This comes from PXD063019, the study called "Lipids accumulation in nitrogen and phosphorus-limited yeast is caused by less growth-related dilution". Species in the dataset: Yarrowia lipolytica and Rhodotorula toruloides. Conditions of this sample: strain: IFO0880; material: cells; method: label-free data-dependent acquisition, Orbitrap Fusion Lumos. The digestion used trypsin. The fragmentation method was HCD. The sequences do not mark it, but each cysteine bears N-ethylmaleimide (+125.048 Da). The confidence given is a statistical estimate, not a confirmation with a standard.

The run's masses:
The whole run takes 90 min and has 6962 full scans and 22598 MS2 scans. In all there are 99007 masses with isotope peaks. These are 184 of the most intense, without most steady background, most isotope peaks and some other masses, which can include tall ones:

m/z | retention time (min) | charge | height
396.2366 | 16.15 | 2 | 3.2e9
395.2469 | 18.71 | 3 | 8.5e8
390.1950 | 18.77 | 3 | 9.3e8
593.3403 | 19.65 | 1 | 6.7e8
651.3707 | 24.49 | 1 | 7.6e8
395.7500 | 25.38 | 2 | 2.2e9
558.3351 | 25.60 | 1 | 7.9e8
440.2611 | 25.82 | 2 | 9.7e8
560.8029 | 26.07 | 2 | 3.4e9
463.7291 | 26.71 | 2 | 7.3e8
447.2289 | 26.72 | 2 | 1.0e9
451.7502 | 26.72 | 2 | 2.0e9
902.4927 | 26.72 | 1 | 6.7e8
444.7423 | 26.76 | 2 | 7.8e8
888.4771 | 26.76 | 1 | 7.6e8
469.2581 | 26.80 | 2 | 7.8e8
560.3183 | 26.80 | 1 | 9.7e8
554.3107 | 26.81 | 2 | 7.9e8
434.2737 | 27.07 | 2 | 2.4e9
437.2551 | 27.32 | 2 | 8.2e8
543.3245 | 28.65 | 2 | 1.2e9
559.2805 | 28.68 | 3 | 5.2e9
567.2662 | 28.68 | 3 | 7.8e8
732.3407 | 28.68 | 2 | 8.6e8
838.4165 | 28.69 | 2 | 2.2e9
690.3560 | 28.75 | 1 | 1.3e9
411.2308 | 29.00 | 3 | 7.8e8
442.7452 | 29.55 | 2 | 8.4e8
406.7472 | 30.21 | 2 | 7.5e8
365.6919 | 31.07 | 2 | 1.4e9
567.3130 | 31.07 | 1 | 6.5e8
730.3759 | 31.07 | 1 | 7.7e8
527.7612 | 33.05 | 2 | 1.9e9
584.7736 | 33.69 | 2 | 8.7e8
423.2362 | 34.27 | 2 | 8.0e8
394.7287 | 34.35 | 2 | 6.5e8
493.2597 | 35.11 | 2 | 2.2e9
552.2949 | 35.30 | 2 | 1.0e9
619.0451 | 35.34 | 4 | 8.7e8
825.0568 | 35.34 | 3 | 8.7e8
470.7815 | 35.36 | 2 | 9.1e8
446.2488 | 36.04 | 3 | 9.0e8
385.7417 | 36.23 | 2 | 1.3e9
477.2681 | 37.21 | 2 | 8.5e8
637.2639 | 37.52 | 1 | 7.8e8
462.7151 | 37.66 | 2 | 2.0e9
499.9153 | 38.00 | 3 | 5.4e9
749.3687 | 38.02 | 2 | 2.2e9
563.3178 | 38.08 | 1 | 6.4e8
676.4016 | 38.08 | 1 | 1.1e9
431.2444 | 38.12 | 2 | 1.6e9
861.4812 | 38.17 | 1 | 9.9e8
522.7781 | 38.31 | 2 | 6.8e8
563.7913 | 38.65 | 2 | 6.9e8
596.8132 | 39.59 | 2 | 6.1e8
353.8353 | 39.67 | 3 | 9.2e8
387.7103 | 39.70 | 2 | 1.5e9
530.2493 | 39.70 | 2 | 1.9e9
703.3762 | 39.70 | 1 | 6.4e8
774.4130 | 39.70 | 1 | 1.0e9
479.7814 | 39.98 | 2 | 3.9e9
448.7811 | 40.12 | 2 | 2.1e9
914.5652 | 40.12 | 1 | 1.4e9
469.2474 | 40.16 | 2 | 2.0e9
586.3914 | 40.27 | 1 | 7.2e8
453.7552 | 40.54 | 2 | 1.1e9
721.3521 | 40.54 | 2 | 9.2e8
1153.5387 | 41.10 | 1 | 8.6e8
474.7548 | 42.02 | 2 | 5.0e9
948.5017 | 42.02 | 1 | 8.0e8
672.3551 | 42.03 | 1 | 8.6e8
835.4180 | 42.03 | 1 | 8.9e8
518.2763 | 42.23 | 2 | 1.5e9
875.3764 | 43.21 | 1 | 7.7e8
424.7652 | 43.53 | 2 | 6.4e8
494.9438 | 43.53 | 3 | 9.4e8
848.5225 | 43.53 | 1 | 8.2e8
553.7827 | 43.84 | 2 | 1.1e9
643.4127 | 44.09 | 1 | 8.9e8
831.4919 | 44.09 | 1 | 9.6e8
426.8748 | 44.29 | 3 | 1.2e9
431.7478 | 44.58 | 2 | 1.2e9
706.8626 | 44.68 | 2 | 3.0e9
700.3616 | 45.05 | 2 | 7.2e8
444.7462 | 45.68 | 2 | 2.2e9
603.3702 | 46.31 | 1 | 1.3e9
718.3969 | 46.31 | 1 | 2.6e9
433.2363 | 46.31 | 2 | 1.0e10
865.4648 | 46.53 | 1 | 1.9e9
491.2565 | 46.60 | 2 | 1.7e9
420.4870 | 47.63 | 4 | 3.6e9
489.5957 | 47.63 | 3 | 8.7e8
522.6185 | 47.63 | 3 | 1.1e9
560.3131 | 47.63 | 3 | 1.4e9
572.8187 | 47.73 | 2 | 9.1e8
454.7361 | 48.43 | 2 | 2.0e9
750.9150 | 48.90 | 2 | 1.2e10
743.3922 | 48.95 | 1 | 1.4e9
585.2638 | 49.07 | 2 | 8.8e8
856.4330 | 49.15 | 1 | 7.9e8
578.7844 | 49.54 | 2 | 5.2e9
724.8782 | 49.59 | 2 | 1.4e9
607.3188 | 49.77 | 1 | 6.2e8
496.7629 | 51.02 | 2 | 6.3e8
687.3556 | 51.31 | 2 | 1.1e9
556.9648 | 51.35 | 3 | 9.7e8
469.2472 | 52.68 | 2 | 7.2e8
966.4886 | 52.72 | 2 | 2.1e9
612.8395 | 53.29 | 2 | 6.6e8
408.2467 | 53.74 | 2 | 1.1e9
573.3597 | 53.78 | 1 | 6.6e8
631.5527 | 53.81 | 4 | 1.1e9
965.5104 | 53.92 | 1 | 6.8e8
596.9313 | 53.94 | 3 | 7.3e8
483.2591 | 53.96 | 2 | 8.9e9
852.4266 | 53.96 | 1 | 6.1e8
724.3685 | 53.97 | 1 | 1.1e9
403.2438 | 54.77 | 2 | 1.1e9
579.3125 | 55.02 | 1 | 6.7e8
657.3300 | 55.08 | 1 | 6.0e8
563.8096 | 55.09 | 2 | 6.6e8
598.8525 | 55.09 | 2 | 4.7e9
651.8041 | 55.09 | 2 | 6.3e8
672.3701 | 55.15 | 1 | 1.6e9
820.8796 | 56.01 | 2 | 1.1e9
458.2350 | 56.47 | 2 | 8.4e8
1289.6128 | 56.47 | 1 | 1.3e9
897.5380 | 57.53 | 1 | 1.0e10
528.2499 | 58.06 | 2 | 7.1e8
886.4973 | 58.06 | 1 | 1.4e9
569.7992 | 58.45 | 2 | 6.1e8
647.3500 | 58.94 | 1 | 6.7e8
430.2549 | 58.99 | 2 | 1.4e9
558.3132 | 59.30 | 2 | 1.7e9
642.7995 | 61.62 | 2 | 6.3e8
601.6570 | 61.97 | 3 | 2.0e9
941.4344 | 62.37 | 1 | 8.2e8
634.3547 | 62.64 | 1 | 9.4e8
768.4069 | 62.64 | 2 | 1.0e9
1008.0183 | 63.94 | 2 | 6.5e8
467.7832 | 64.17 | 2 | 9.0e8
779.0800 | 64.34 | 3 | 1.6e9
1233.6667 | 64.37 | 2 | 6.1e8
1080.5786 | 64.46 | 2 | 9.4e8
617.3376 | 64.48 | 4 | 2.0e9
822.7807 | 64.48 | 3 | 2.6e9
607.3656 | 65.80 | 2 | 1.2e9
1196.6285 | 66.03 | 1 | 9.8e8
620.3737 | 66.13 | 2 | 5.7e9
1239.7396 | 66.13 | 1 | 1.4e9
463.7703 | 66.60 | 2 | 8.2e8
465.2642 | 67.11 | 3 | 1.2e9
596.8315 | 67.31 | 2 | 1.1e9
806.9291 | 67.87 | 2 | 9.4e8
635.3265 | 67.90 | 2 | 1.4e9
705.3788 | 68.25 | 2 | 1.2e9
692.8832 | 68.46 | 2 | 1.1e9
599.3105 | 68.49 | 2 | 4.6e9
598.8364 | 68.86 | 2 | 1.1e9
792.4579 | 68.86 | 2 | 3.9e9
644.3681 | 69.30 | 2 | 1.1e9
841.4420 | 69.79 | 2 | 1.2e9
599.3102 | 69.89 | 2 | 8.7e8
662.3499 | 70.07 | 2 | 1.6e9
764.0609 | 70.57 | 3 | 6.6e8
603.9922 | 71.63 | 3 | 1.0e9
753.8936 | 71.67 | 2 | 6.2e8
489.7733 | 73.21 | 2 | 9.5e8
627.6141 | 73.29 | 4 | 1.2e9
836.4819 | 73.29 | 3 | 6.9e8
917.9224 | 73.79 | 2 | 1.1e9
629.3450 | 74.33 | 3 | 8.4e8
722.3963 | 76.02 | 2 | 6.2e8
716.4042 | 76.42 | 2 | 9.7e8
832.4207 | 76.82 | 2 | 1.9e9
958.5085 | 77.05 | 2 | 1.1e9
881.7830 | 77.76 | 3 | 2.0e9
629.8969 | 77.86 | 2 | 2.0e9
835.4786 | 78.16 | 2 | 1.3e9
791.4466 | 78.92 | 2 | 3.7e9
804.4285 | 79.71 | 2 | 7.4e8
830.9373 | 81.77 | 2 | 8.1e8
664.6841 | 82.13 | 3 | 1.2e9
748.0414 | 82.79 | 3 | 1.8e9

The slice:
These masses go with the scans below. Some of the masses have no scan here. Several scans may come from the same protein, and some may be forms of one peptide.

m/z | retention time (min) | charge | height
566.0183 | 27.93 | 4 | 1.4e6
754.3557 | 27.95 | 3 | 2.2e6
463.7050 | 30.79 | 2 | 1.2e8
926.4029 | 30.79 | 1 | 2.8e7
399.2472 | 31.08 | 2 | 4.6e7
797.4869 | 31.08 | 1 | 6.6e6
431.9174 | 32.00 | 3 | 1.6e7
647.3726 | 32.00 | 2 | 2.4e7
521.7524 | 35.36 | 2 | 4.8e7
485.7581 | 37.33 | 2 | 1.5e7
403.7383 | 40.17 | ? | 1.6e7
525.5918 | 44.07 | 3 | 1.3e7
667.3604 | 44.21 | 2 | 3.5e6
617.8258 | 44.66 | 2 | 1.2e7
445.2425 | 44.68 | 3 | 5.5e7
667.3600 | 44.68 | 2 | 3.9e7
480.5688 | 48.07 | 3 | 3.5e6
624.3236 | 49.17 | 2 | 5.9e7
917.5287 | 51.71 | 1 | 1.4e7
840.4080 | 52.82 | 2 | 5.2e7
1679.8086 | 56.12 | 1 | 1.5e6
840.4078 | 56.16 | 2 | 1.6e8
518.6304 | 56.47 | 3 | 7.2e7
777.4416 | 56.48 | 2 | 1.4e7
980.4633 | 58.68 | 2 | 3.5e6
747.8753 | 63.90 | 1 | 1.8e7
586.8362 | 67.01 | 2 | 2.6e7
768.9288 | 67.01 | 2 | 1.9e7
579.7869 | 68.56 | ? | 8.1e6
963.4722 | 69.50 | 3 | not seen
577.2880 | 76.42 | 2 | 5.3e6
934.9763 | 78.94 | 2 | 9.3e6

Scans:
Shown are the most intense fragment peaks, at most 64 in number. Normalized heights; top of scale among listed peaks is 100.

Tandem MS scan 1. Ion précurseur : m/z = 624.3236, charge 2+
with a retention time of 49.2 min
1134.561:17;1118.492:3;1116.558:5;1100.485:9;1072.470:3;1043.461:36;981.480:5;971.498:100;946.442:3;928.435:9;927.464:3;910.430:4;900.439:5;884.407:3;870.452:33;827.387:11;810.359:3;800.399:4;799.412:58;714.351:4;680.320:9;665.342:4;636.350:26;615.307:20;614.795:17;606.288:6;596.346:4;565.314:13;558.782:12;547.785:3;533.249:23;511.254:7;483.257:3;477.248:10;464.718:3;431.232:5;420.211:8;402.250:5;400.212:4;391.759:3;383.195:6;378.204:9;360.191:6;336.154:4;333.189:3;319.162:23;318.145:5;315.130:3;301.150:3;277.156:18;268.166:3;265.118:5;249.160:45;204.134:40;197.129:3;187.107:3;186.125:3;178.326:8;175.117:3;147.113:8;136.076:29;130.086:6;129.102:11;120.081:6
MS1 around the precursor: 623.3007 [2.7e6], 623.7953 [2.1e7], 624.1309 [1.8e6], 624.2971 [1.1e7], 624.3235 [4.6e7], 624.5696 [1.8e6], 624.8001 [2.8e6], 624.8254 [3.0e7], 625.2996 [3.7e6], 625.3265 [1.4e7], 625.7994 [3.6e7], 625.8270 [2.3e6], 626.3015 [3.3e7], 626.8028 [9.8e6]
Peak assignments:
m/z 175.117: y1 +R
m/z 402.250: y3 +NI
m/z 565.314: y4 +Y
m/z 636.350: y5 +A
m/z 799.412: y6 +Y
m/z 400.212: y6²⁺
m/z 870.452: y7 +A
m/z 971.498: y8 +T
m/z 1134.561: y9 +Y
m/z 277.156: b2 +IY
m/z 378.204: b3 +T
m/z 477.248: y8-H2O²⁺
m/z 1116.558: y9-H2O
m/z 558.782: y9-H2O²⁺
m/z 360.191: b3-H2O
m/z 431.232: b4-H2O
m/z 249.160: a2
m/z 265.118: int. YT
m/z 318.145: int. YTA-H2O
m/z 336.154: int. YTA
m/z 136.076: Imm-Y
Leading candidate: IYTAYAYNIR, confident, 99%

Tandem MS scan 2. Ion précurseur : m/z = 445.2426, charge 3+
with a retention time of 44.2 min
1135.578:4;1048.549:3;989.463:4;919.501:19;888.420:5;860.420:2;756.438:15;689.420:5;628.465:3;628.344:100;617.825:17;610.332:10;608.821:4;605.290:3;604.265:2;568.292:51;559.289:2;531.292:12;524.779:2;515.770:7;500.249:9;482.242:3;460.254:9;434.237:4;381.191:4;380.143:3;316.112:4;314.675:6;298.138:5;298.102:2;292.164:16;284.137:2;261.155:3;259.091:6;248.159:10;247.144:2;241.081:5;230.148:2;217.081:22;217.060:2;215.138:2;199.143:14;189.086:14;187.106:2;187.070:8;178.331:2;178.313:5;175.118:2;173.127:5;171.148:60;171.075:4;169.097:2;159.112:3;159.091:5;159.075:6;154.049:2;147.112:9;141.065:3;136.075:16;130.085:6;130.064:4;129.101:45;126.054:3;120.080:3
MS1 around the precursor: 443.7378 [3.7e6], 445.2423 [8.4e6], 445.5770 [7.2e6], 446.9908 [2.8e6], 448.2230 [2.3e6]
Peak assignments:
m/z 147.112: y1 +K
m/z 248.159: y2 +T
m/z 434.237: y3 +W
m/z 531.292: y4 +P
m/z 628.344: y5 +P
m/z 314.675: y5²⁺
m/z 756.438: y6 +K
m/z 919.501: y7 +Y
m/z 460.254: y7²⁺
m/z 1048.549: y8 +E
m/z 524.779: y8²⁺
m/z 1135.578: y9 +S
m/z 568.292: y9²⁺
m/z 617.825: y10²⁺ +V
m/z 199.143: b2 +VV
m/z 129.101: y1-H2O
m/z 130.085: y1-NH3
m/z 230.148: y2-H2O
m/z 610.332: y5-H2O
m/z 515.770: y8-H2O²⁺
m/z 559.289: y9-H2O²⁺
m/z 608.821: y10-H2O²⁺
m/z 171.148: a2
m/z 159.112: int. VS-CO
m/z 169.097: int. VS-H2O
m/z 187.106: int. VS
m/z 189.086: int. SE-CO
m/z 217.081: int. SE
m/z 284.137: int. PW
m/z 292.164: int. YK
m/z 380.143: int. SEY
m/z 381.191: int. PPW
m/z 482.242: int. PPWT
m/z 136.075: Imm-Y
m/z 159.091: Imm-W
Leading candidate: VVSEYKPPWTK, confident, 99%

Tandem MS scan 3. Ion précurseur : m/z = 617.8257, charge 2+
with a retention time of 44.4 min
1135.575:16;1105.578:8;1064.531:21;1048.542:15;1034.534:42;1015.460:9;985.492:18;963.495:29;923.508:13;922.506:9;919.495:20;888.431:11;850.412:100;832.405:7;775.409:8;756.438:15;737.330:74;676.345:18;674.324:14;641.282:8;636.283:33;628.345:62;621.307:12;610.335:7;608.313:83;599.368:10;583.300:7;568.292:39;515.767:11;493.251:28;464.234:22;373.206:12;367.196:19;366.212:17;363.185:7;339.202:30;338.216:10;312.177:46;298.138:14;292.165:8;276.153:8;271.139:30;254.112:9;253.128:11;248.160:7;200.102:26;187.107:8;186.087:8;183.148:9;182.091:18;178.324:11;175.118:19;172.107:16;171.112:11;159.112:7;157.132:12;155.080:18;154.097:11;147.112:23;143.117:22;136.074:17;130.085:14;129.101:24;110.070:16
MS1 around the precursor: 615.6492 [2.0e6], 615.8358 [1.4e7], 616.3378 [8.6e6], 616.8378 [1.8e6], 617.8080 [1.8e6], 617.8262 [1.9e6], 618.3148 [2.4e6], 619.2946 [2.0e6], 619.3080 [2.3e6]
Compared with scan 2, the neutral mass is about 99.07 Da lighter. The two peak together, so the shorter may have broken off the longer in the ion source. Shared peaks include scan 2's y1, y2, y5, y6, y7, y8, y9 and y9²⁺.
Peak assignments:
m/z 147.112: y1 +K
m/z 248.160: y2 +T
m/z 628.345: y5 +PPW
m/z 756.438: y6 +K
m/z 919.495: y7 +Y
m/z 1048.542: y8 +E
m/z 1135.575: y9 +S
m/z 568.292: y9²⁺
m/z 187.107: b2 +VS
m/z 129.101: y1-H2O
m/z 130.085: y1-NH3
m/z 610.335: y5-H2O
m/z 515.767: y8-H2O²⁺
m/z 298.138: b3-H2O
m/z 159.112: a2
m/z 136.074: Imm-Y
Leading candidate: VSEYKPPWTK, confident, 99%

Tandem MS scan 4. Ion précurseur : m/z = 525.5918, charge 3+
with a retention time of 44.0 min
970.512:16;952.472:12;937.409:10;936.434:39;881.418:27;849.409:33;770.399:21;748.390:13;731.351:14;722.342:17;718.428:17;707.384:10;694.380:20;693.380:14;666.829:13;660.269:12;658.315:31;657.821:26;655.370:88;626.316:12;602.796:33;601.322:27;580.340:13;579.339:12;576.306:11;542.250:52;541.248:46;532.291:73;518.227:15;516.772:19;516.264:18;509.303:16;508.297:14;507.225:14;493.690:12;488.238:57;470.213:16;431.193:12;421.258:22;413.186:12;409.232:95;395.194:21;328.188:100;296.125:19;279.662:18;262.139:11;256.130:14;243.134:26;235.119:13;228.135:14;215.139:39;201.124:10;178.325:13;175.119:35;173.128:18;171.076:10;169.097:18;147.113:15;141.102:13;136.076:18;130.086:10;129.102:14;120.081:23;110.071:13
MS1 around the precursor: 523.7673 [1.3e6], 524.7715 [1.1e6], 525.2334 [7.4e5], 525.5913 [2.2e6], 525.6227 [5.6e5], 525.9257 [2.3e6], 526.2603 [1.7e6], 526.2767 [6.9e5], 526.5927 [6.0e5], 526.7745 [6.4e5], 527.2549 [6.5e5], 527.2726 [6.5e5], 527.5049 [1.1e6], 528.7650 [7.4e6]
Peak assignments:
m/z 175.119: y1 +R
m/z 421.258: y3 +FV
m/z 279.662: y4²⁺ +H
m/z 655.370: y5 +P
m/z 328.188: y5²⁺
m/z 770.399: y6 +D
m/z 970.512: y8 +SL
m/z 602.796: y10²⁺ +SM(ox)
m/z 666.829: y11²⁺ +Q
m/z 731.351: y12²⁺ +E
m/z 243.134: b2 +IE
m/z 657.821: y11-H2O²⁺
m/z 658.315: y11-NH3²⁺
m/z 722.342: y12-H2O²⁺
m/z 215.139: a2
m/z 110.071: Imm-H
m/z 120.081: Imm-F
Leading candidate: IEQSM(ox)SLDPHFVR, confident, 99%

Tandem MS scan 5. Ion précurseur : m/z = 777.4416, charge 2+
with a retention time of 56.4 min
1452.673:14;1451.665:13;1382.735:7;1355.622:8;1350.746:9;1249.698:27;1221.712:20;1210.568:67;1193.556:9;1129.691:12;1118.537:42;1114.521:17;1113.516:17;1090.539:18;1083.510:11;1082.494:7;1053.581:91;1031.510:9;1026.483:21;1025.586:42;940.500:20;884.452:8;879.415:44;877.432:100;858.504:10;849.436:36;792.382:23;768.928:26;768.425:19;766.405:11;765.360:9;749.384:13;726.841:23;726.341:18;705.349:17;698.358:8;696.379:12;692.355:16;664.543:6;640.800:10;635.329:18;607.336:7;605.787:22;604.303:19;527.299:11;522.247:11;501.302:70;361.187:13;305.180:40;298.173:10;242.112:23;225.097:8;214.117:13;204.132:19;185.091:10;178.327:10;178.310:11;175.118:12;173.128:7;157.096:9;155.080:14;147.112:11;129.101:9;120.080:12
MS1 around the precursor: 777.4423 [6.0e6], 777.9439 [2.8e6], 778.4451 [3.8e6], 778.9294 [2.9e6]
Peak assignments:
m/z 147.112: y1 +K
m/z 204.132: y2 +G
m/z 305.180: y3 +T
m/z 501.302: y5 +PV
m/z 858.504: y8 +PFI
m/z 696.379: b6
m/z 940.500: b8 +PF
m/z 1053.581: b9 +I
m/z 527.299: b9²⁺
m/z 1249.698: b11 +PV
m/z 1350.746: b12 +T
m/z 129.101: y1-H2O
m/z 1025.586: a9
m/z 1221.712: a11
m/z 768.425: precursor-H2O²⁺
m/z 768.928: precursor-NH3²⁺
m/z 298.173: int. PVT
m/z 120.080: Imm-F
Leading candidate: QTRPNVPFIPVTGK, fairly confident, 90%

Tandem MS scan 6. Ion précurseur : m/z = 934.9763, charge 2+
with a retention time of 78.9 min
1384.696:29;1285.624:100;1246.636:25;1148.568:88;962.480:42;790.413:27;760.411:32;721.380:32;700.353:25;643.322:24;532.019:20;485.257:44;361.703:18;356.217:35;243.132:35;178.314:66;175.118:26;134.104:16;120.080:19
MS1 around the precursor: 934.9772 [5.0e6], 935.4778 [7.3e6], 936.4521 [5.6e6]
Peak assignments:
m/z 175.118: y1 +R
m/z 760.411: y6
m/z 962.480: y8 +SD
m/z 1148.568: y10 +SV
m/z 1285.624: y11 +H
m/z 643.322: y11²⁺
m/z 1384.696: y12 +V
m/z 243.132: b2 +(ac)-SI
m/z 356.217: b3 +I
m/z 485.257: b4 +E
m/z 721.380: b6 +VH
m/z 790.413: b7-H2O
Leading candidate: (ac)-SIIEVHSVSDWNTALR, confident, 99%

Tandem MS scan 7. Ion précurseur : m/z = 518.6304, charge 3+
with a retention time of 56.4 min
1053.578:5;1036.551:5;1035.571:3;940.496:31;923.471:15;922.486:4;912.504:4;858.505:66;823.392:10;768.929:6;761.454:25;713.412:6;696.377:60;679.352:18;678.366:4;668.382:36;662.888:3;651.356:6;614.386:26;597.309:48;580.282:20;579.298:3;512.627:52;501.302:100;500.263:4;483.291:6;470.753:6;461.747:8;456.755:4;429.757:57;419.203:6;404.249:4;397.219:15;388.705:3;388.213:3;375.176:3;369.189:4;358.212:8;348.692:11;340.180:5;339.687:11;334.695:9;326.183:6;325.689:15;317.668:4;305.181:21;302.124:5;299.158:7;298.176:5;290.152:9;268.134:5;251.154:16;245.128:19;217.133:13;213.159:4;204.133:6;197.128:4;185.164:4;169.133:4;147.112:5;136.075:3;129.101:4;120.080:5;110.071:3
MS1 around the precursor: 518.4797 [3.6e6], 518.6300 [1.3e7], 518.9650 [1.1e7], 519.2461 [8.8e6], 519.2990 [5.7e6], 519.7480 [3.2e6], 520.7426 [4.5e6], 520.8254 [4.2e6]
The same neutral mass as scan 5, in a different charge state and at about the same time. The peaks in common include that scan's b6, b8, b9, y1, y2, y3, y5 and y8.
Peak assignments:
m/z 147.112: y1 +K
m/z 204.133: y2 +G
m/z 305.181: y3 +T
m/z 404.249: y4 +V
m/z 501.302: y5 +P
m/z 251.154: y5²⁺
m/z 614.386: y6 +I
m/z 761.454: y7 +F
m/z 858.505: y8 +P
m/z 429.757: y8²⁺
m/z 662.888: y12²⁺
m/z 713.412: y13²⁺ +T
m/z 597.309: b5
m/z 299.158: b5²⁺
m/z 696.377: b6 +V
m/z 348.692: b6²⁺
m/z 397.219: b7²⁺ +P
m/z 940.496: b8 +F
m/z 470.753: b8²⁺
m/z 1053.578: b9 +I
m/z 129.101: y1-H2O
m/z 483.291: y5-H2O
m/z 369.189: b3-NH3
m/z 579.298: b5-H2O
m/z 580.282: b5-NH3
m/z 290.152: b5-H2O²⁺
m/z 678.366: b6-H2O
m/z 679.352: b6-NH3
m/z 339.687: b6-H2O²⁺
m/z 340.180: b6-NH3²⁺
m/z 388.213: b7-H2O²⁺
m/z 388.705: b7-NH3²⁺
m/z 922.486: b8-H2O
m/z 923.471: b8-NH3
m/z 461.747: b8-H2O²⁺
m/z 1035.571: b9-H2O
m/z 1036.551: b9-NH3
m/z 668.382: a6
m/z 912.504: a8
m/z 512.627: precursor-H2O³⁺
m/z 169.133: int. VP-CO
m/z 197.128: int. VP
m/z 217.133: int. PF-CO
m/z 245.128: int. PF
m/z 298.176: int. PVT
m/z 358.212: int. PFI
m/z 120.080: Imm-F
Leading candidate: QTRPNVPFIPVTGK, confident, 99%

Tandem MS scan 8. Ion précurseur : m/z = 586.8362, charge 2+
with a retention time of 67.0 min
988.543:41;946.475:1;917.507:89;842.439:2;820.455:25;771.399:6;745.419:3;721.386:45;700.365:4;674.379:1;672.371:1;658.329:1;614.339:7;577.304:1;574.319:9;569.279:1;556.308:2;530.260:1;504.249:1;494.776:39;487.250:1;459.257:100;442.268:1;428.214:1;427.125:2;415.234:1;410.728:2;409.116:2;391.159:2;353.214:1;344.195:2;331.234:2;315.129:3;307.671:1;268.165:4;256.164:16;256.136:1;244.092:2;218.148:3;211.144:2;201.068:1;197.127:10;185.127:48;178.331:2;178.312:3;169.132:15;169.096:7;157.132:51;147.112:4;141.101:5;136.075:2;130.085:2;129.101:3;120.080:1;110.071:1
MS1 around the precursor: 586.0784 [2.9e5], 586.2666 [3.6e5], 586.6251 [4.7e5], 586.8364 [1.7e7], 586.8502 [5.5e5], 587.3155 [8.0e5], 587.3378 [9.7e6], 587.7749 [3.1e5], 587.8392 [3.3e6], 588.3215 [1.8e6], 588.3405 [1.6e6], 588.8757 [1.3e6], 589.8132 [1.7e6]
Peak assignments:
m/z 147.112: y1 +K
m/z 218.148: y2 +A
m/z 331.234: y3 +L
m/z 574.319: y5 +DQ
m/z 721.386: y6 +F
m/z 820.455: y7 +V
m/z 410.728: y7²⁺
m/z 917.507: y8 +P
m/z 459.257: y8²⁺
m/z 988.543: y9 +A
m/z 494.776: y9²⁺
m/z 185.127: b2 +AI
m/z 256.164: b3 +A
m/z 353.214: b4 +P
m/z 842.439: b8
m/z 129.101: y1-H2O
m/z 130.085: y1-NH3
m/z 442.268: y4-NH3
m/z 556.308: y5-H2O
m/z 157.132: a2
m/z 141.101: int. AP-CO
m/z 169.096: int. AP
m/z 169.132: int. PV-CO
m/z 197.127: int. PV
m/z 244.092: int. DQ
m/z 268.165: int. APV
m/z 344.195: int. PVF
m/z 391.159: int. FDQ
m/z 415.234: int. APVF
m/z 428.214: int. DQLA
m/z 700.365: int. PVFDQL
m/z 120.080: Imm-F
Leading candidate: AIAPVFDQLAK, confident, 99%

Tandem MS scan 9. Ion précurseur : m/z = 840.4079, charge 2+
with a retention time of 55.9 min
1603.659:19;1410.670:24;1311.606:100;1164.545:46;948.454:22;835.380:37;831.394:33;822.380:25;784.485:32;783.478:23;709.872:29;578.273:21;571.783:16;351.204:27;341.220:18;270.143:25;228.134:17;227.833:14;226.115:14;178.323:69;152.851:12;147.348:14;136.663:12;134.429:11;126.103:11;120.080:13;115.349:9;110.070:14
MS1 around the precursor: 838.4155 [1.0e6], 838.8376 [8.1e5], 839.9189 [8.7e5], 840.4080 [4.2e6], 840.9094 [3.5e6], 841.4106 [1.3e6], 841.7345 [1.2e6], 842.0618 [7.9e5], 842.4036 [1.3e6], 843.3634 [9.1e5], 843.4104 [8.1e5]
Peak assignments:
m/z 835.380: y8
m/z 948.454: y9 +L
m/z 1164.545: y11 +TD
m/z 1311.606: y12 +F
m/z 1410.670: y13 +V
m/z 270.143: b3 +APT
m/z 351.204: b4-H2O
m/z 831.394: precursor-H2O²⁺
m/z 120.080: Imm-F
Leading candidate: APTVFTDLSGTEQGEK, fairly confident, 90%

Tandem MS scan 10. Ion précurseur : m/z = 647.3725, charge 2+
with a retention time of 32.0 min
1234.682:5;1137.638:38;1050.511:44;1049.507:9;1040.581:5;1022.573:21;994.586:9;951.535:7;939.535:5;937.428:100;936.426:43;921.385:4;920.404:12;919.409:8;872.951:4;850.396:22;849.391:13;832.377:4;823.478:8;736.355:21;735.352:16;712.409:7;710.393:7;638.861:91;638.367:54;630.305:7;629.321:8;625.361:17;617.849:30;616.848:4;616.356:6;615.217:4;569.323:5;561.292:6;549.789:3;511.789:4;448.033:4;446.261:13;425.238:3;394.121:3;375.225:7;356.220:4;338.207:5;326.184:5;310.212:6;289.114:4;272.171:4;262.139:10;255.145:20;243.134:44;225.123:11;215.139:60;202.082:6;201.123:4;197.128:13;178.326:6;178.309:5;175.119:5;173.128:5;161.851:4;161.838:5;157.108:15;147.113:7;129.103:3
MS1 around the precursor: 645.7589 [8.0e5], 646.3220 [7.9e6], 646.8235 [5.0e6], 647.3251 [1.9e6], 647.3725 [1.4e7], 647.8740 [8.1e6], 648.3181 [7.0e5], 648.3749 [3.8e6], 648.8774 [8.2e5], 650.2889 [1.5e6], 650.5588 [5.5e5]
Peak assignments:
m/z 175.119: y1 +R
m/z 272.171: y2 +P
m/z 712.409: y7
m/z 939.535: y10 +AGV
m/z 1040.581: y11 +T
m/z 1137.638: y12 +P
m/z 569.323: y12²⁺
m/z 710.393: b8
m/z 823.478: b9 +I
m/z 951.535: b10 +Q
m/z 1022.573: b11 +A
m/z 511.789: b11²⁺
m/z 157.108: y1-H2O
m/z 255.145: y2-NH3
m/z 326.184: y3-NH3
m/z 638.367: precursor-H2O²⁺
m/z 638.861: precursor-NH3²⁺
Leading candidate: RPTAGVGAIQAPR, confident, 99%

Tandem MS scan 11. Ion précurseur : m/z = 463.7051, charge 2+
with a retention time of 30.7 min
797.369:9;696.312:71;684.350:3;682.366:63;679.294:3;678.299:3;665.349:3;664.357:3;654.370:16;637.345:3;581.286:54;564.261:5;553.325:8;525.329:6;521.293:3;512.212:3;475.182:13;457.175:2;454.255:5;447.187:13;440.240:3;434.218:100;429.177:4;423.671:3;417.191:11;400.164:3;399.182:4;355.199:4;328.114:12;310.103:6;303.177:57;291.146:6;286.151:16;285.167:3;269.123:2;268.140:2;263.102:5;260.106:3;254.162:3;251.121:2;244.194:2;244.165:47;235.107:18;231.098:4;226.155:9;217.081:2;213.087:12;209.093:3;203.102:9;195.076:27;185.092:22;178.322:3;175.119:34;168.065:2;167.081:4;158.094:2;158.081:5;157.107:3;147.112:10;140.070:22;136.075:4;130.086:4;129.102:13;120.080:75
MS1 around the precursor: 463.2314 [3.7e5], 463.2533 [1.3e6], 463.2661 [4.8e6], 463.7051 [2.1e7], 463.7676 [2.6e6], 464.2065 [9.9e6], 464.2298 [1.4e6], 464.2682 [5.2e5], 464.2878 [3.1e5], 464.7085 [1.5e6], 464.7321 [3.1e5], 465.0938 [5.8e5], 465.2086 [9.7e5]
Peak assignments:
m/z 175.119: y1 +R
m/z 303.177: y2 +Q
m/z 434.218: y3 +M
m/z 581.286: y4 +F
m/z 291.146: y4²⁺
m/z 696.312: y5 +D
m/z 399.182: y6²⁺ +T
m/z 231.098: b2 +ET
m/z 157.107: y1-H2O
m/z 158.094: y1-NH3
m/z 285.167: y2-H2O
m/z 286.151: y2-NH3
m/z 417.191: y3-NH3
m/z 564.261: y4-NH3
m/z 678.299: y5-H2O
m/z 213.087: b2-H2O
m/z 328.114: b3-H2O
m/z 475.182: b4-H2O
m/z 203.102: a2
m/z 217.081: int. TD
m/z 235.107: int. DF-CO
m/z 260.106: int. MQ
m/z 263.102: int. DF
m/z 120.080: Imm-F
Leading candidate: ETDFMQR, confident, 99%

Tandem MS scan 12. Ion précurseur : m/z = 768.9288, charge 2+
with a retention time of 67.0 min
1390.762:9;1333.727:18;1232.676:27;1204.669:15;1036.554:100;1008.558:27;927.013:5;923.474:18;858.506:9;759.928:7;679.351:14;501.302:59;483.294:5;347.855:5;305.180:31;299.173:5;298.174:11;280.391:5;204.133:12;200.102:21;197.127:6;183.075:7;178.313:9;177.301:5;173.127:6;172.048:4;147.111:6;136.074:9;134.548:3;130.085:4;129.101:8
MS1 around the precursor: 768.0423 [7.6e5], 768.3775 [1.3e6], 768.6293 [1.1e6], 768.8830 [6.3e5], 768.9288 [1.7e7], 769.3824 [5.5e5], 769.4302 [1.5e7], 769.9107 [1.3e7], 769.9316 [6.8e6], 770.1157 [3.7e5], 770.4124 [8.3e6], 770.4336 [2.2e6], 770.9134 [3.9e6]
Against scan 5, this peptide measures about 17.03 Da lighter. Shared peaks include that scan's y1, y2, y3, y5 and y8. Moved by the same mass: scan 5's b6 to 679.351, b8 to 923.474, b9 to 1036.554, b11 to 1232.676, b12 to 1333.727.
Peak assignments:
m/z 147.111: y1 +K
m/z 204.133: y2 +G
m/z 305.180: y3 +T
m/z 501.302: y5 +PV
m/z 858.506: y8 +PFI
m/z 679.351: b6
m/z 923.474: b8 +PF
m/z 1036.554: b9 +I
m/z 1232.676: b11 +PV
m/z 1333.727: b12 +T
m/z 1390.762: b13 +G
m/z 129.101: y1-H2O
m/z 130.085: y1-NH3
m/z 483.294: y5-H2O
m/z 1008.558: a9
m/z 759.928: precursor-H2O²⁺
m/z 197.127: int. VP
m/z 298.174: int. PVT
Leading candidate: (pyro)-QTRPNVPFIPVTGK, fairly confident, 90%

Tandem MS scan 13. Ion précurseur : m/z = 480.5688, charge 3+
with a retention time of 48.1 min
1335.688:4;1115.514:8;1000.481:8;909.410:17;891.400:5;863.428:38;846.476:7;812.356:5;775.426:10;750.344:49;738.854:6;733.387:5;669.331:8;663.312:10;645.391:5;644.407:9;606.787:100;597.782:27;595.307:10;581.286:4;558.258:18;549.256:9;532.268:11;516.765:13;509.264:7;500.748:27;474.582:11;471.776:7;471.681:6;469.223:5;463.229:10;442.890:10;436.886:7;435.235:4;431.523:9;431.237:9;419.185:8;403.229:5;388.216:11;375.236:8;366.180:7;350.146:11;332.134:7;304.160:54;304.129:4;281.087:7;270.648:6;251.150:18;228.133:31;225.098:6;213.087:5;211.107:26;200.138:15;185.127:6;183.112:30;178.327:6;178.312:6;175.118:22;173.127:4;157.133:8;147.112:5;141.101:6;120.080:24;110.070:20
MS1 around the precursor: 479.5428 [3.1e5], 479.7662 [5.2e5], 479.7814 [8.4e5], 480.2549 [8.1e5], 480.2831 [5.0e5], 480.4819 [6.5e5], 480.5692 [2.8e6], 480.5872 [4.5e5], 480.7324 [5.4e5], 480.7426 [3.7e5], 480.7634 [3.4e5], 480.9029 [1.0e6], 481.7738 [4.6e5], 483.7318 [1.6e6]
Peak assignments:
m/z 175.118: y1 +R
m/z 304.160: y2 +E
m/z 419.185: y3 +D
m/z 532.268: y4 +L
m/z 663.312: y5 +M
m/z 750.344: y6 +S
m/z 863.428: y7 +L
m/z 1000.481: y8 +H
m/z 500.748: y8²⁺
m/z 1115.514: y9 +D
m/z 558.258: y9²⁺
m/z 606.787: y10²⁺ +P
m/z 228.133: b2 +LN
m/z 549.256: y9-H2O²⁺
m/z 597.782: y10-H2O²⁺
m/z 211.107: b2-NH3
m/z 891.400: b8-NH3
m/z 200.138: a2
m/z 213.087: int. PD
m/z 251.150: int. HL
m/z 350.146: int. PDH
m/z 463.229: int. PDHL
m/z 469.223: int. HLSM
m/z 110.070: Imm-H
Leading candidate: LNPDHLSMLDER, confident, 99%

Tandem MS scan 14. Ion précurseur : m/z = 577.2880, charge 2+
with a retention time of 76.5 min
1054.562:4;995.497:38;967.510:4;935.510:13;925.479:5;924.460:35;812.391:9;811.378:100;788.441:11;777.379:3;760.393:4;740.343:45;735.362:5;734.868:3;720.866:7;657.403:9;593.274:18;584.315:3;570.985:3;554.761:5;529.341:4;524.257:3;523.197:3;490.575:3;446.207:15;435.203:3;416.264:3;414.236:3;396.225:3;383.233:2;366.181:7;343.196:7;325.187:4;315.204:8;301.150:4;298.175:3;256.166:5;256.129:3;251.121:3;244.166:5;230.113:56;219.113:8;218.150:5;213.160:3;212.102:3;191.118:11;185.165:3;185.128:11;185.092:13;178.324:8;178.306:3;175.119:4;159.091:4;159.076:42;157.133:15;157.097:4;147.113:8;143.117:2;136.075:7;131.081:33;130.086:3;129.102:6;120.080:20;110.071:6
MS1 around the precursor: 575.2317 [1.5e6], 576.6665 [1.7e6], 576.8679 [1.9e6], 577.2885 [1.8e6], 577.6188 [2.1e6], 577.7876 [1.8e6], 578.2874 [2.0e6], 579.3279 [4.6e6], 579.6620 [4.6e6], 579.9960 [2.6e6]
Peak assignments:
m/z 147.113: y1 +K
m/z 218.150: y2 +A
m/z 446.207: y3 +C
m/z 593.274: y4 +F
m/z 740.343: y5 +F
m/z 811.378: y6 +A
m/z 924.460: y7 +L
m/z 995.497: y8 +A
m/z 159.076: b2 +SA
m/z 230.113: b3 +A
m/z 343.196: b4 +L
m/z 414.236: b5 +A
m/z 129.102: y1-H2O
m/z 130.086: y1-NH3
m/z 212.102: b3-H2O
m/z 325.187: b4-H2O
m/z 396.225: b5-H2O
m/z 131.081: a2
m/z 315.204: a4
m/z 157.133: int. AL-CO
m/z 185.128: int. AL
m/z 191.118: int. AF-CO
m/z 219.113: int. AF
m/z 256.166: int. AAL
m/z 366.181: int. AFF
m/z 523.197: int. FFC
m/z 120.080: Imm-F
Leading candidate: SAALAFFCAK, confident, 99%

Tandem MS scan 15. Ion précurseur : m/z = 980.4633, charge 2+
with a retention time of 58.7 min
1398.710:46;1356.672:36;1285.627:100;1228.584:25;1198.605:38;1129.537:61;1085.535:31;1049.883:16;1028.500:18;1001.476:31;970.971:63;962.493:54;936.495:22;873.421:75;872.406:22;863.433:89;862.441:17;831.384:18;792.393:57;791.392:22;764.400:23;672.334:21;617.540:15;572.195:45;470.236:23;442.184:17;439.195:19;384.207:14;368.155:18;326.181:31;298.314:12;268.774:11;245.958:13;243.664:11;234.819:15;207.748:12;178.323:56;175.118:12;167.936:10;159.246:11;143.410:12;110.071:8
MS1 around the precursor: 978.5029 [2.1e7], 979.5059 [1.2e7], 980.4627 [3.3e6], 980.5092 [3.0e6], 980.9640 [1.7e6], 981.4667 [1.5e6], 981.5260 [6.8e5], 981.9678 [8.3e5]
Peak assignments:
m/z 175.118: y1 +R
m/z 873.421: y7
m/z 1001.476: y8 +Q
m/z 1129.537: y9 +Q
m/z 1285.627: y11 +GV
m/z 1398.710: y12 +L
m/z 831.384: b8
Leading candidate: GM(ox)EEVLGVQQPVNDSWR, fairly confident, 90%
Further peaks fit a co-eluting peptide: QQQAFSALGGVAEAPREEA, 2+, precursor 979.98. Ions: y6 672.334, y8 872.406, y10 1028.500, y12 1198.605, y14 1356.672

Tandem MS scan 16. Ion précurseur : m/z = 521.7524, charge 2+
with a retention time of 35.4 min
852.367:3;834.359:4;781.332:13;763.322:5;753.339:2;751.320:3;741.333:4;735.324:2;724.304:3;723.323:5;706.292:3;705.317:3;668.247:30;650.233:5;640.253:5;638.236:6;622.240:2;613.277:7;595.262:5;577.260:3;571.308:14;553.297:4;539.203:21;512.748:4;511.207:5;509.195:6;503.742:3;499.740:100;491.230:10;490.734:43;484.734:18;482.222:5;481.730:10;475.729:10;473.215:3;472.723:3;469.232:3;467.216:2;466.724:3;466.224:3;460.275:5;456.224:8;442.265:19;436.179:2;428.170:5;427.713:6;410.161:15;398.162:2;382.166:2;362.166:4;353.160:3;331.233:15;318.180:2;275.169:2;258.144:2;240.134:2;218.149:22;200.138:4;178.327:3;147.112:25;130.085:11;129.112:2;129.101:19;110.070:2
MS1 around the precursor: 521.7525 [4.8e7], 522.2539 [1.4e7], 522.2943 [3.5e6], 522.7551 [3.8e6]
Peak assignments: none made
Leading candidate: unknown

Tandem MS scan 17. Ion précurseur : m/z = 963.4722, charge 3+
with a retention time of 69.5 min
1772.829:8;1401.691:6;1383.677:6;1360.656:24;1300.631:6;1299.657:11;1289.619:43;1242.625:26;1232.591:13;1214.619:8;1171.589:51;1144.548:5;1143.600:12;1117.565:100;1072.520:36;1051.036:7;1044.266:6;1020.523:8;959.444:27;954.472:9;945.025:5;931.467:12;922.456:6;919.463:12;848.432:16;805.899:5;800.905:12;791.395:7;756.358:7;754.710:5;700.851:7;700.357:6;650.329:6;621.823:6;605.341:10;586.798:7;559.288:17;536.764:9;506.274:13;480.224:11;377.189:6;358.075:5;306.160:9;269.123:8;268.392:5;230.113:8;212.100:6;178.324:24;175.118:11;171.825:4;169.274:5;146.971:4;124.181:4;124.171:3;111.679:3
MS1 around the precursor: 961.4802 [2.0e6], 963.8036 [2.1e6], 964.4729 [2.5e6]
Peak assignments:
m/z 175.118: y1 +R
m/z 306.160: y2 +M
m/z 506.274: y4 +TV
m/z 605.341: y5 +V
m/z 848.432: y7 +NE
m/z 919.463: y8 +A
m/z 1020.523: y9 +T
m/z 1117.565: y10 +P
m/z 559.288: y10²⁺
m/z 1232.591: y11 +D
m/z 1289.619: y12 +G
m/z 1360.656: y13 +A
m/z 377.189: b3 +RGY
m/z 959.444: b8
m/z 480.224: b8²⁺
m/z 1072.520: b9 +L
m/z 536.764: b9²⁺
m/z 1171.589: b10 +V
m/z 1242.625: b11 +A
m/z 621.823: b11²⁺
m/z 1299.657: b12 +G
m/z 650.329: b12²⁺
m/z 700.851: b13²⁺ +T
m/z 1383.677: b13-NH3
m/z 756.358: b14-NH3²⁺
m/z 791.395: b15-H2O²⁺
m/z 1143.600: a10
m/z 212.100: int. TQ-H2O
m/z 230.113: int. TQ
Leading candidate: RGYPVSCALVAGTQAGDPTANEVTVMR, confident, 99%

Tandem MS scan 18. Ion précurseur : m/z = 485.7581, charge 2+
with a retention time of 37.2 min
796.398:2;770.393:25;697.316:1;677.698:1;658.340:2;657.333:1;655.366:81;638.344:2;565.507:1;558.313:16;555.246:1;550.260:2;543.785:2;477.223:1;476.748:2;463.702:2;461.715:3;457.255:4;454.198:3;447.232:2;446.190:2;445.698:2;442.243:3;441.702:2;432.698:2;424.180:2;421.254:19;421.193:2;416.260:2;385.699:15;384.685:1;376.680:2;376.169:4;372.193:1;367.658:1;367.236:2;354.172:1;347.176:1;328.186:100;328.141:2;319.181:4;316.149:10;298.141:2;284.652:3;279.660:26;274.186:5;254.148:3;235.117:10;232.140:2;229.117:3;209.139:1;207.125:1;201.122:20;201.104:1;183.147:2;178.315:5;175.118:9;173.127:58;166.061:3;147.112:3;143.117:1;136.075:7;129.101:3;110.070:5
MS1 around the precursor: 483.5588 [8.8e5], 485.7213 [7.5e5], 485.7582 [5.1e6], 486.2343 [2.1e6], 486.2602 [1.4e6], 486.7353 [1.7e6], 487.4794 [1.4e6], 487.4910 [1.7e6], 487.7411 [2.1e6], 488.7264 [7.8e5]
Compared with scan 4, the neutral mass is about 604.25 Da lighter. The peaks in common include that scan's y1, y3, y4²⁺, y5, y5²⁺ and y6.
Peak assignments:
m/z 175.118: y1 +R
m/z 274.186: y2 +V
m/z 421.254: y3 +F
m/z 558.313: y4 +H
m/z 279.660: y4²⁺
m/z 655.366: y5 +P
m/z 328.186: y5²⁺
m/z 770.393: y6 +D
m/z 385.699: y6²⁺
m/z 442.243: y7²⁺ +L
m/z 201.122: b2 +SL
m/z 316.149: b3 +D
m/z 550.260: b5 +PH
m/z 796.398: b7 +FV
m/z 638.344: y5-NH3
m/z 298.141: b3-H2O
m/z 173.127: a2
m/z 476.748: precursor-H2O²⁺
m/z 207.125: int. PH-CO
m/z 229.117: int. LD
m/z 235.117: int. PH
m/z 110.070: Imm-H
Leading candidate: SLDPHFVR, confident, 99%

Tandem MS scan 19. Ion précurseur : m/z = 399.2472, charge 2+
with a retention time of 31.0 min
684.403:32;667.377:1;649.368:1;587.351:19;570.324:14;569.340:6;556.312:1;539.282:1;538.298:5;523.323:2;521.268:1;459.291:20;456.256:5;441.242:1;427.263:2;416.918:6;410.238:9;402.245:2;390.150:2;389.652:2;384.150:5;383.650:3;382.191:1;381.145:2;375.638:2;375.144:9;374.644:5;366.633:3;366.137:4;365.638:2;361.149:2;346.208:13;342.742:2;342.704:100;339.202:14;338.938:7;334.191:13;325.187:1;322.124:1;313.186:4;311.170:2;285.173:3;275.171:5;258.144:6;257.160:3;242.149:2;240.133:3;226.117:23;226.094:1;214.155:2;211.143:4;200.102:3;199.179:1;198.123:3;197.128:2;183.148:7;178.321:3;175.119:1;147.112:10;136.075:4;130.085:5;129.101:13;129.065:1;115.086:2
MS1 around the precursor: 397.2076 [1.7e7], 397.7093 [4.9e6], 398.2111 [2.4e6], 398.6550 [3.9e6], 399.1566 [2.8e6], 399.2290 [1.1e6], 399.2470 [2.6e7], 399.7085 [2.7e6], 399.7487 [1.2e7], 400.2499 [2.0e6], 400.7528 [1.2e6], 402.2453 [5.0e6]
Peak assignments:
m/z 147.112: y1 +K
m/z 275.171: y2 +Q
m/z 346.208: y3 +A
m/z 459.291: y4 +I
m/z 587.351: y5 +Q
m/z 684.403: y6 +P
m/z 342.704: y6²⁺
m/z 211.143: b2 +LP
m/z 339.202: b3 +Q
m/z 523.323: b5 +IA
m/z 129.101: y1-H2O
m/z 130.085: y1-NH3
m/z 257.160: y2-H2O
m/z 258.144: y2-NH3
m/z 570.324: y5-NH3
m/z 667.377: y6-NH3
m/z 334.191: y6-NH3²⁺
m/z 183.148: a2
m/z 198.123: int. PQ-CO
m/z 200.102: int. AQ
m/z 214.155: int. QI-CO
m/z 226.117: int. PQ
m/z 242.149: int. QI
m/z 313.186: int. QIA
m/z 410.238: int. PQIA
m/z 441.242: int. QIAQ
m/z 538.298: int. PQIAQ
Leading candidate: LPQIAQK, confident, 99%

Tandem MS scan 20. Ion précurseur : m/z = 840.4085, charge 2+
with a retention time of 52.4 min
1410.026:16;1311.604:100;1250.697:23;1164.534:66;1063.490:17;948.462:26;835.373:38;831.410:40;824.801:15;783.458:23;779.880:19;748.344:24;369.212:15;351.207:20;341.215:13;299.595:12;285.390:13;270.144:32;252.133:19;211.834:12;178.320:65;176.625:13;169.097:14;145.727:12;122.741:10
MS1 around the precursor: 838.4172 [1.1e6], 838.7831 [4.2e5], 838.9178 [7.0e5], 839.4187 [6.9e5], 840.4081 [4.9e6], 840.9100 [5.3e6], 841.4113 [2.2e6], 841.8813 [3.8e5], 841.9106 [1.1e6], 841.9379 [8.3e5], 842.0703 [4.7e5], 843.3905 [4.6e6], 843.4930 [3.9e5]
The same precursor as scan 9, but 3 min earlier. The peaks in common include that scan's b3, y8, y9, y11 and y12.
Peak assignments:
m/z 748.344: y7
m/z 835.373: y8 +S
m/z 948.462: y9 +L
m/z 1063.490: y10 +D
m/z 1164.534: y11 +T
m/z 1311.604: y12 +F
m/z 169.097: b2 +AP
m/z 270.144: b3 +T
m/z 369.212: b4 +V
m/z 252.133: b3-H2O
m/z 341.215: a4
m/z 831.410: precursor-H2O²⁺
Leading candidate: APTVFTDLSGTEQGEK, confident, 99%

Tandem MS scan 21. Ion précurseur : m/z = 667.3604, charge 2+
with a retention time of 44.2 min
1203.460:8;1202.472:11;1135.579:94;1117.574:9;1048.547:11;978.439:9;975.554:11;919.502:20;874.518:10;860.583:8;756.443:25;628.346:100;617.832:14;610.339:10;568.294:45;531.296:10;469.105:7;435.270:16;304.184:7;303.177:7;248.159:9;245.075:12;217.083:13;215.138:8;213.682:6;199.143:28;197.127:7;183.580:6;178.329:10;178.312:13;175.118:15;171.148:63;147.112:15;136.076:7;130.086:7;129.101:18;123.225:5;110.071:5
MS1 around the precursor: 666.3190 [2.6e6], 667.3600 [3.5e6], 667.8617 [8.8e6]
The same neutral mass as scan 2, at another charge and at about the same time. Shared peaks include that scan's y4, y5, y6, y7, y8, y9, y9²⁺ and y10²⁺.
Peak assignments:
m/z 147.112: y1 +K
m/z 248.159: y2 +T
m/z 531.296: y4 +PW
m/z 628.346: y5 +P
m/z 756.443: y6 +K
m/z 919.502: y7 +Y
m/z 1048.547: y8 +E
m/z 1135.579: y9 +S
m/z 568.294: y9²⁺
m/z 617.832: y10²⁺ +V
m/z 199.143: b2 +VV
m/z 129.101: y1-H2O
m/z 130.086: y1-NH3
m/z 610.339: y5-H2O
m/z 1117.574: y9-H2O
m/z 171.148: a2
m/z 217.083: int. SE
m/z 136.076: Imm-Y
Leading candidate: VVSEYKPPWTK, confident, 99%

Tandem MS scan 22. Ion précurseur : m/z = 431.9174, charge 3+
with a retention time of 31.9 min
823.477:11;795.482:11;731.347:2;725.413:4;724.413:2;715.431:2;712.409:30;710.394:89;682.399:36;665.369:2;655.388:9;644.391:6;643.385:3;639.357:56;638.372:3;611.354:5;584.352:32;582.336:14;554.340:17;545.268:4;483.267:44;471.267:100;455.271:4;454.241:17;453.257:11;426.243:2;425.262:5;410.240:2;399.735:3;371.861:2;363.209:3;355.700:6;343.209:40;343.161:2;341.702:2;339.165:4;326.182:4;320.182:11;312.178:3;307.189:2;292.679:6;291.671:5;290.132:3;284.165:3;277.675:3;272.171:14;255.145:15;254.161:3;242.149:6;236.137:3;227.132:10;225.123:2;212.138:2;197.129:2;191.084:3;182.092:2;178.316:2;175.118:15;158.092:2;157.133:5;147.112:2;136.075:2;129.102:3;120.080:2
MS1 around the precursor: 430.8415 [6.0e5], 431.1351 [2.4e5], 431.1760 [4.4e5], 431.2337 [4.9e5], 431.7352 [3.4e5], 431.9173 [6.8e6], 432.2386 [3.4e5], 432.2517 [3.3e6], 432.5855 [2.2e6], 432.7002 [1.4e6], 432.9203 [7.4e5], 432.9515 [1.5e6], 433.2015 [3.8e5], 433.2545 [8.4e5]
Same neutral mass as scan 10, in a different charge state and at about the same time. Shared peaks include that scan's b8, b9, y1, y2 and y7.
Peak assignments:
m/z 175.118: y1 +R
m/z 272.171: y2 +P
m/z 343.209: y3 +A
m/z 471.267: y4 +Q
m/z 236.137: y4²⁺
m/z 584.352: y5 +I
m/z 292.679: y5²⁺
m/z 655.388: y6 +A
m/z 712.409: y7 +G
m/z 254.161: b2 +RP
m/z 426.243: b4 +TA
m/z 483.267: b5 +G
m/z 582.336: b6 +V
m/z 291.671: b6²⁺
m/z 639.357: b7 +G
m/z 320.182: b7²⁺
m/z 710.394: b8 +A
m/z 355.700: b8²⁺
m/z 823.477: b9 +I
m/z 158.092: y1-NH3
m/z 255.145: y2-NH3
m/z 326.182: y3-NH3
m/z 453.257: y4-H2O
m/z 454.241: y4-NH3
m/z 284.165: y5-NH3²⁺
m/z 455.271: a5
m/z 554.340: a6
m/z 682.399: a8
m/z 795.482: a9
m/z 242.149: int. IQ
m/z 410.240: int. IQAP
Leading candidate: RPTAGVGAIQAPR, confident, 99%

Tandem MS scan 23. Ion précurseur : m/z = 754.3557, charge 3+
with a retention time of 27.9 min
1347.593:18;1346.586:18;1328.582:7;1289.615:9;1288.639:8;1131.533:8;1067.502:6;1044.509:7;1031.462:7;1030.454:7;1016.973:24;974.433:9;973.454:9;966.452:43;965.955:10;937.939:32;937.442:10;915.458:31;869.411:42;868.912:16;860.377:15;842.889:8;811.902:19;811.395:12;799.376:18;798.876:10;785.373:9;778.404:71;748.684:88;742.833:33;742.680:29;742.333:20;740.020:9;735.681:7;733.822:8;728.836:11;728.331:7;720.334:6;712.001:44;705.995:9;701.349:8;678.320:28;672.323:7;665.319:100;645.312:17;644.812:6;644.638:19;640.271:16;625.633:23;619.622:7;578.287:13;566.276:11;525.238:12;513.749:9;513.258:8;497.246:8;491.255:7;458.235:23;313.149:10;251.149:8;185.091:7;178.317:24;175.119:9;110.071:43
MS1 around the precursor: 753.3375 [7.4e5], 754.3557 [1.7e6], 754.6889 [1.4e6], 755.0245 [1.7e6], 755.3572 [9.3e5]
Peak assignments:
m/z 175.119: y1 +R
m/z 491.255: y4 +SQT
m/z 578.287: y5 +S
m/z 665.319: y6 +S
m/z 778.404: y7 +L
m/z 915.458: y8 +H
m/z 458.235: y8²⁺
m/z 1288.639: y12
m/z 644.812: y12²⁺
m/z 701.349: y13²⁺ +L
m/z 811.395: y15²⁺ +GY
m/z 868.912: y16²⁺ +D
m/z 937.442: y17²⁺ +H
m/z 965.955: y18²⁺ +G
m/z 525.238: b6
m/z 640.271: b7 +D
m/z 973.454: b10 +GYL
m/z 1030.454: b11 +G
m/z 1346.586: b14 +TSQ
m/z 742.333: b15²⁺ +H
m/z 798.876: b16²⁺ +L
m/z 513.258: y9-H2O²⁺
m/z 513.749: y9-NH3²⁺
m/z 313.149: b4-H2O
m/z 1328.582: b14-H2O
m/z 733.822: b15-NH3²⁺
m/z 497.246: a6
m/z 748.684: precursor-NH3³⁺
m/z 251.149: int. HL
m/z 110.071: Imm-H
m/z 742.833: b15²⁺ iso1
m/z 799.376: b16²⁺ iso1
m/z 811.902: y15²⁺ iso1
m/z 1031.462: b11 iso1
m/z 1347.593: b14 iso1
Leading candidate: GATTGHDGYLGTSQHLSSSQTR, confident, 99%

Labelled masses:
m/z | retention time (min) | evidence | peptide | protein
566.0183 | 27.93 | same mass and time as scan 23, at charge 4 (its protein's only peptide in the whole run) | GATTGHDGYLGTSQHLSSSQTR | Putative microtubule-associated protein (A0A0K3CL86) (rests on one peptide)
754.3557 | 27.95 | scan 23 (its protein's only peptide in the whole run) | GATTGHDGYLGTSQHLSSSQTR | Putative microtubule-associated protein (A0A0K3CL86) (rests on one peptide)
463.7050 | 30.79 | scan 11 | ETDFMQR | BY PROTMAP: gi|472584915|gb|EMS22490.1| HAD-superfamily hydrolase, subfamily IIB [Rhodosporidium toruloides NP11] gi|647400949|emb|CDR46822.1| RHTO0S13e02256g1_1 [Rhodosporidium toruloides] (A0A0K3CQJ0)
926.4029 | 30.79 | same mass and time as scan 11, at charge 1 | ETDFMQR | BY PROTMAP: gi|472584915|gb|EMS22490.1| HAD-superfamily hydrolase, subfamily IIB [Rhodosporidium toruloides NP11] gi|647400949|emb|CDR46822.1| RHTO0S13e02256g1_1 [Rhodosporidium toruloides] (A0A0K3CQJ0)
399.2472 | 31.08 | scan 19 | LPQIAQK | BY PROTMAP: gi|472584032|gb|EMS21648.1| thioredoxin h [Rhodosporidium toruloides NP11] gi|647400327|emb|CDR45709.1| RHTO0S11e03532g1_1 [Rhodosporidium toruloides] (A0A0K3CF59)
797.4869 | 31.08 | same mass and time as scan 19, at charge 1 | LPQIAQK | BY PROTMAP: gi|472584032|gb|EMS21648.1| thioredoxin h [Rhodosporidium toruloides NP11] gi|647400327|emb|CDR45709.1| RHTO0S11e03532g1_1 [Rhodosporidium toruloides] (A0A0K3CF59)
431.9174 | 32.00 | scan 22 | RPTAGVGAIQAPR | Translation initiation factor IF-2 (A0A2T0AIY5)
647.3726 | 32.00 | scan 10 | RPTAGVGAIQAPR | Translation initiation factor IF-2 (A0A2T0AIY5)
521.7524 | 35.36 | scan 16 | unknown | -
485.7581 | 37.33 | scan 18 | SLDPHFVR | BY PROTMAP: gi|472584915|gb|EMS22490.1| HAD-superfamily hydrolase, subfamily IIB [Rhodosporidium toruloides NP11] gi|647400949|emb|CDR46822.1| RHTO0S13e02256g1_1 [Rhodosporidium toruloides] (A0A0K3CQJ0)
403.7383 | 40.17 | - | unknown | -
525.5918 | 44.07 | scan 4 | IEQSM(ox)SLDPHFVR | BY PROTMAP: gi|472584915|gb|EMS22490.1| HAD-superfamily hydrolase, subfamily IIB [Rhodosporidium toruloides NP11] gi|647400949|emb|CDR46822.1| RHTO0S13e02256g1_1 [Rhodosporidium toruloides] (A0A0K3CQJ0)
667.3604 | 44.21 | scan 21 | VVSEYKPPWTK | Translation initiation factor IF-2 (A0A2T0AIY5)
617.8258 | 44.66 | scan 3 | VSEYKPPWTK | Translation initiation factor IF-2 (A0A2T0AIY5)
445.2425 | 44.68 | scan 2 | VVSEYKPPWTK | Translation initiation factor IF-2 (A0A2T0AIY5)
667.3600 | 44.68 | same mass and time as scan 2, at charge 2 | VVSEYKPPWTK | Translation initiation factor IF-2 (A0A2T0AIY5)
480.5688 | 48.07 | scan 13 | LNPDHLSMLDER | BY PROTMAP: gi|472584915|gb|EMS22490.1| HAD-superfamily hydrolase, subfamily IIB [Rhodosporidium toruloides NP11] gi|647400949|emb|CDR46822.1| RHTO0S13e02256g1_1 [Rhodosporidium toruloides] (A0A0K3CQJ0)
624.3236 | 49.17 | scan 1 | IYTAYAYNIR | Eukaryotic mitochondrial regulator protein-domain containing protein (A0A0K3CQU3)
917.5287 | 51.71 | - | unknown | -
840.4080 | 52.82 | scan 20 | APTVFTDLSGTEQGEK | Eukaryotic mitochondrial regulator protein-domain containing protein (A0A0K3CQU3)
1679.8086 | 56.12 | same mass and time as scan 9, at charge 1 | APTVFTDLSGTEQGEK | Eukaryotic mitochondrial regulator protein-domain containing protein (A0A0K3CQU3)
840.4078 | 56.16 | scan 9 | APTVFTDLSGTEQGEK | Eukaryotic mitochondrial regulator protein-domain containing protein (A0A0K3CQU3)
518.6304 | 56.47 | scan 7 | QTRPNVPFIPVTGK | BY PROTMAP: gi|472584915|gb|EMS22490.1| HAD-superfamily hydrolase, subfamily IIB [Rhodosporidium toruloides NP11] gi|647400949|emb|CDR46822.1| RHTO0S13e02256g1_1 [Rhodosporidium toruloides] (A0A0K3CQJ0)
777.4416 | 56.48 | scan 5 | QTRPNVPFIPVTGK | BY PROTMAP: gi|472584915|gb|EMS22490.1| HAD-superfamily hydrolase, subfamily IIB [Rhodosporidium toruloides NP11] gi|647400949|emb|CDR46822.1| RHTO0S13e02256g1_1 [Rhodosporidium toruloides] (A0A0K3CQJ0)
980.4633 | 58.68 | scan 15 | GM(ox)EEVLGVQQPVNDSWR | Eukaryotic mitochondrial regulator protein-domain containing protein (A0A0K3CQU3)
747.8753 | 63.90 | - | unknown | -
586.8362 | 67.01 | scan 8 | AIAPVFDQLAK | BY PROTMAP: gi|472584032|gb|EMS21648.1| thioredoxin h [Rhodosporidium toruloides NP11] gi|647400327|emb|CDR45709.1| RHTO0S11e03532g1_1 [Rhodosporidium toruloides] (A0A0K3CF59)
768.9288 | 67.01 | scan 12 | (pyro)-QTRPNVPFIPVTGK | BY PROTMAP: gi|472584915|gb|EMS22490.1| HAD-superfamily hydrolase, subfamily IIB [Rhodosporidium toruloides NP11] gi|647400949|emb|CDR46822.1| RHTO0S13e02256g1_1 [Rhodosporidium toruloides] (A0A0K3CQJ0)
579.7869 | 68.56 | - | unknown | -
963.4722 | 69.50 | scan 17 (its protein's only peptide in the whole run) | RGYPVSCALVAGTQAGDPTANEVTVMR | Glutamate-rich WD repeat-containing protein 1 (A0A0K3CDG0) (rests on one peptide)
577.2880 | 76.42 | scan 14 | SAALAFFCAK | BY PROTMAP: gi|472584915|gb|EMS22490.1| HAD-superfamily hydrolase, subfamily IIB [Rhodosporidium toruloides NP11] gi|647400949|emb|CDR46822.1| RHTO0S13e02256g1_1 [Rhodosporidium toruloides] (A0A0K3CQJ0)
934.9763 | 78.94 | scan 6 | (ac)-SIIEVHSVSDWNTALR | BY PROTMAP: gi|472584032|gb|EMS21648.1| thioredoxin h [Rhodosporidium toruloides NP11] gi|647400327|emb|CDR45709.1| RHTO0S11e03532g1_1 [Rhodosporidium toruloides] (A0A0K3CF59)

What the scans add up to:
- Scans 1, 9, 15 and 20: 3 peptides of Eukaryotic mitochondrial regulator protein-domain containing protein (FGENESH: predicted gene_17.77, A0A0K3CQU3). These scans cover residues 120-129, 180-196 and 273-288 of its 334 residues.
- Scans 2, 3, 10, 21 and 22: 3 peptides of Translation initiation factor IF-2 (AAT19DRAFT_9024, A0A2T0AIY5). These scans cover residues 96-108 and 203-213 of its 327 residues.
- Scans 4, 5, 7, 11, 12, 13, 14 and 18: 6 peptides of BY PROTMAP: gi|472584915|gb|EMS22490.1| HAD-superfamily hydrolase, subfamily IIB [Rhodosporidium toruloides NP11] gi|647400949|emb|CDR46822.1| RHTO0S13e02256g1_1 [Rhodosporidium toruloides] (FGENESH: predicted gene_16.150, A0A0K3CQJ0). These scans cover residues 90-103, 137-149, 199-205, 261-270 and 343-354 of its 368 residues.
- Scans 6, 8 and 19: 3 peptides of BY PROTMAP: gi|472584032|gb|EMS21648.1| thioredoxin h [Rhodosporidium toruloides NP11] gi|647400327|emb|CDR45709.1| RHTO0S11e03532g1_1 [Rhodosporidium toruloides] (FGENESH: predicted gene_3.133, A0A0K3CF59). These scans cover residues 2-17, 40-50 and 65-71 of its 241 residues.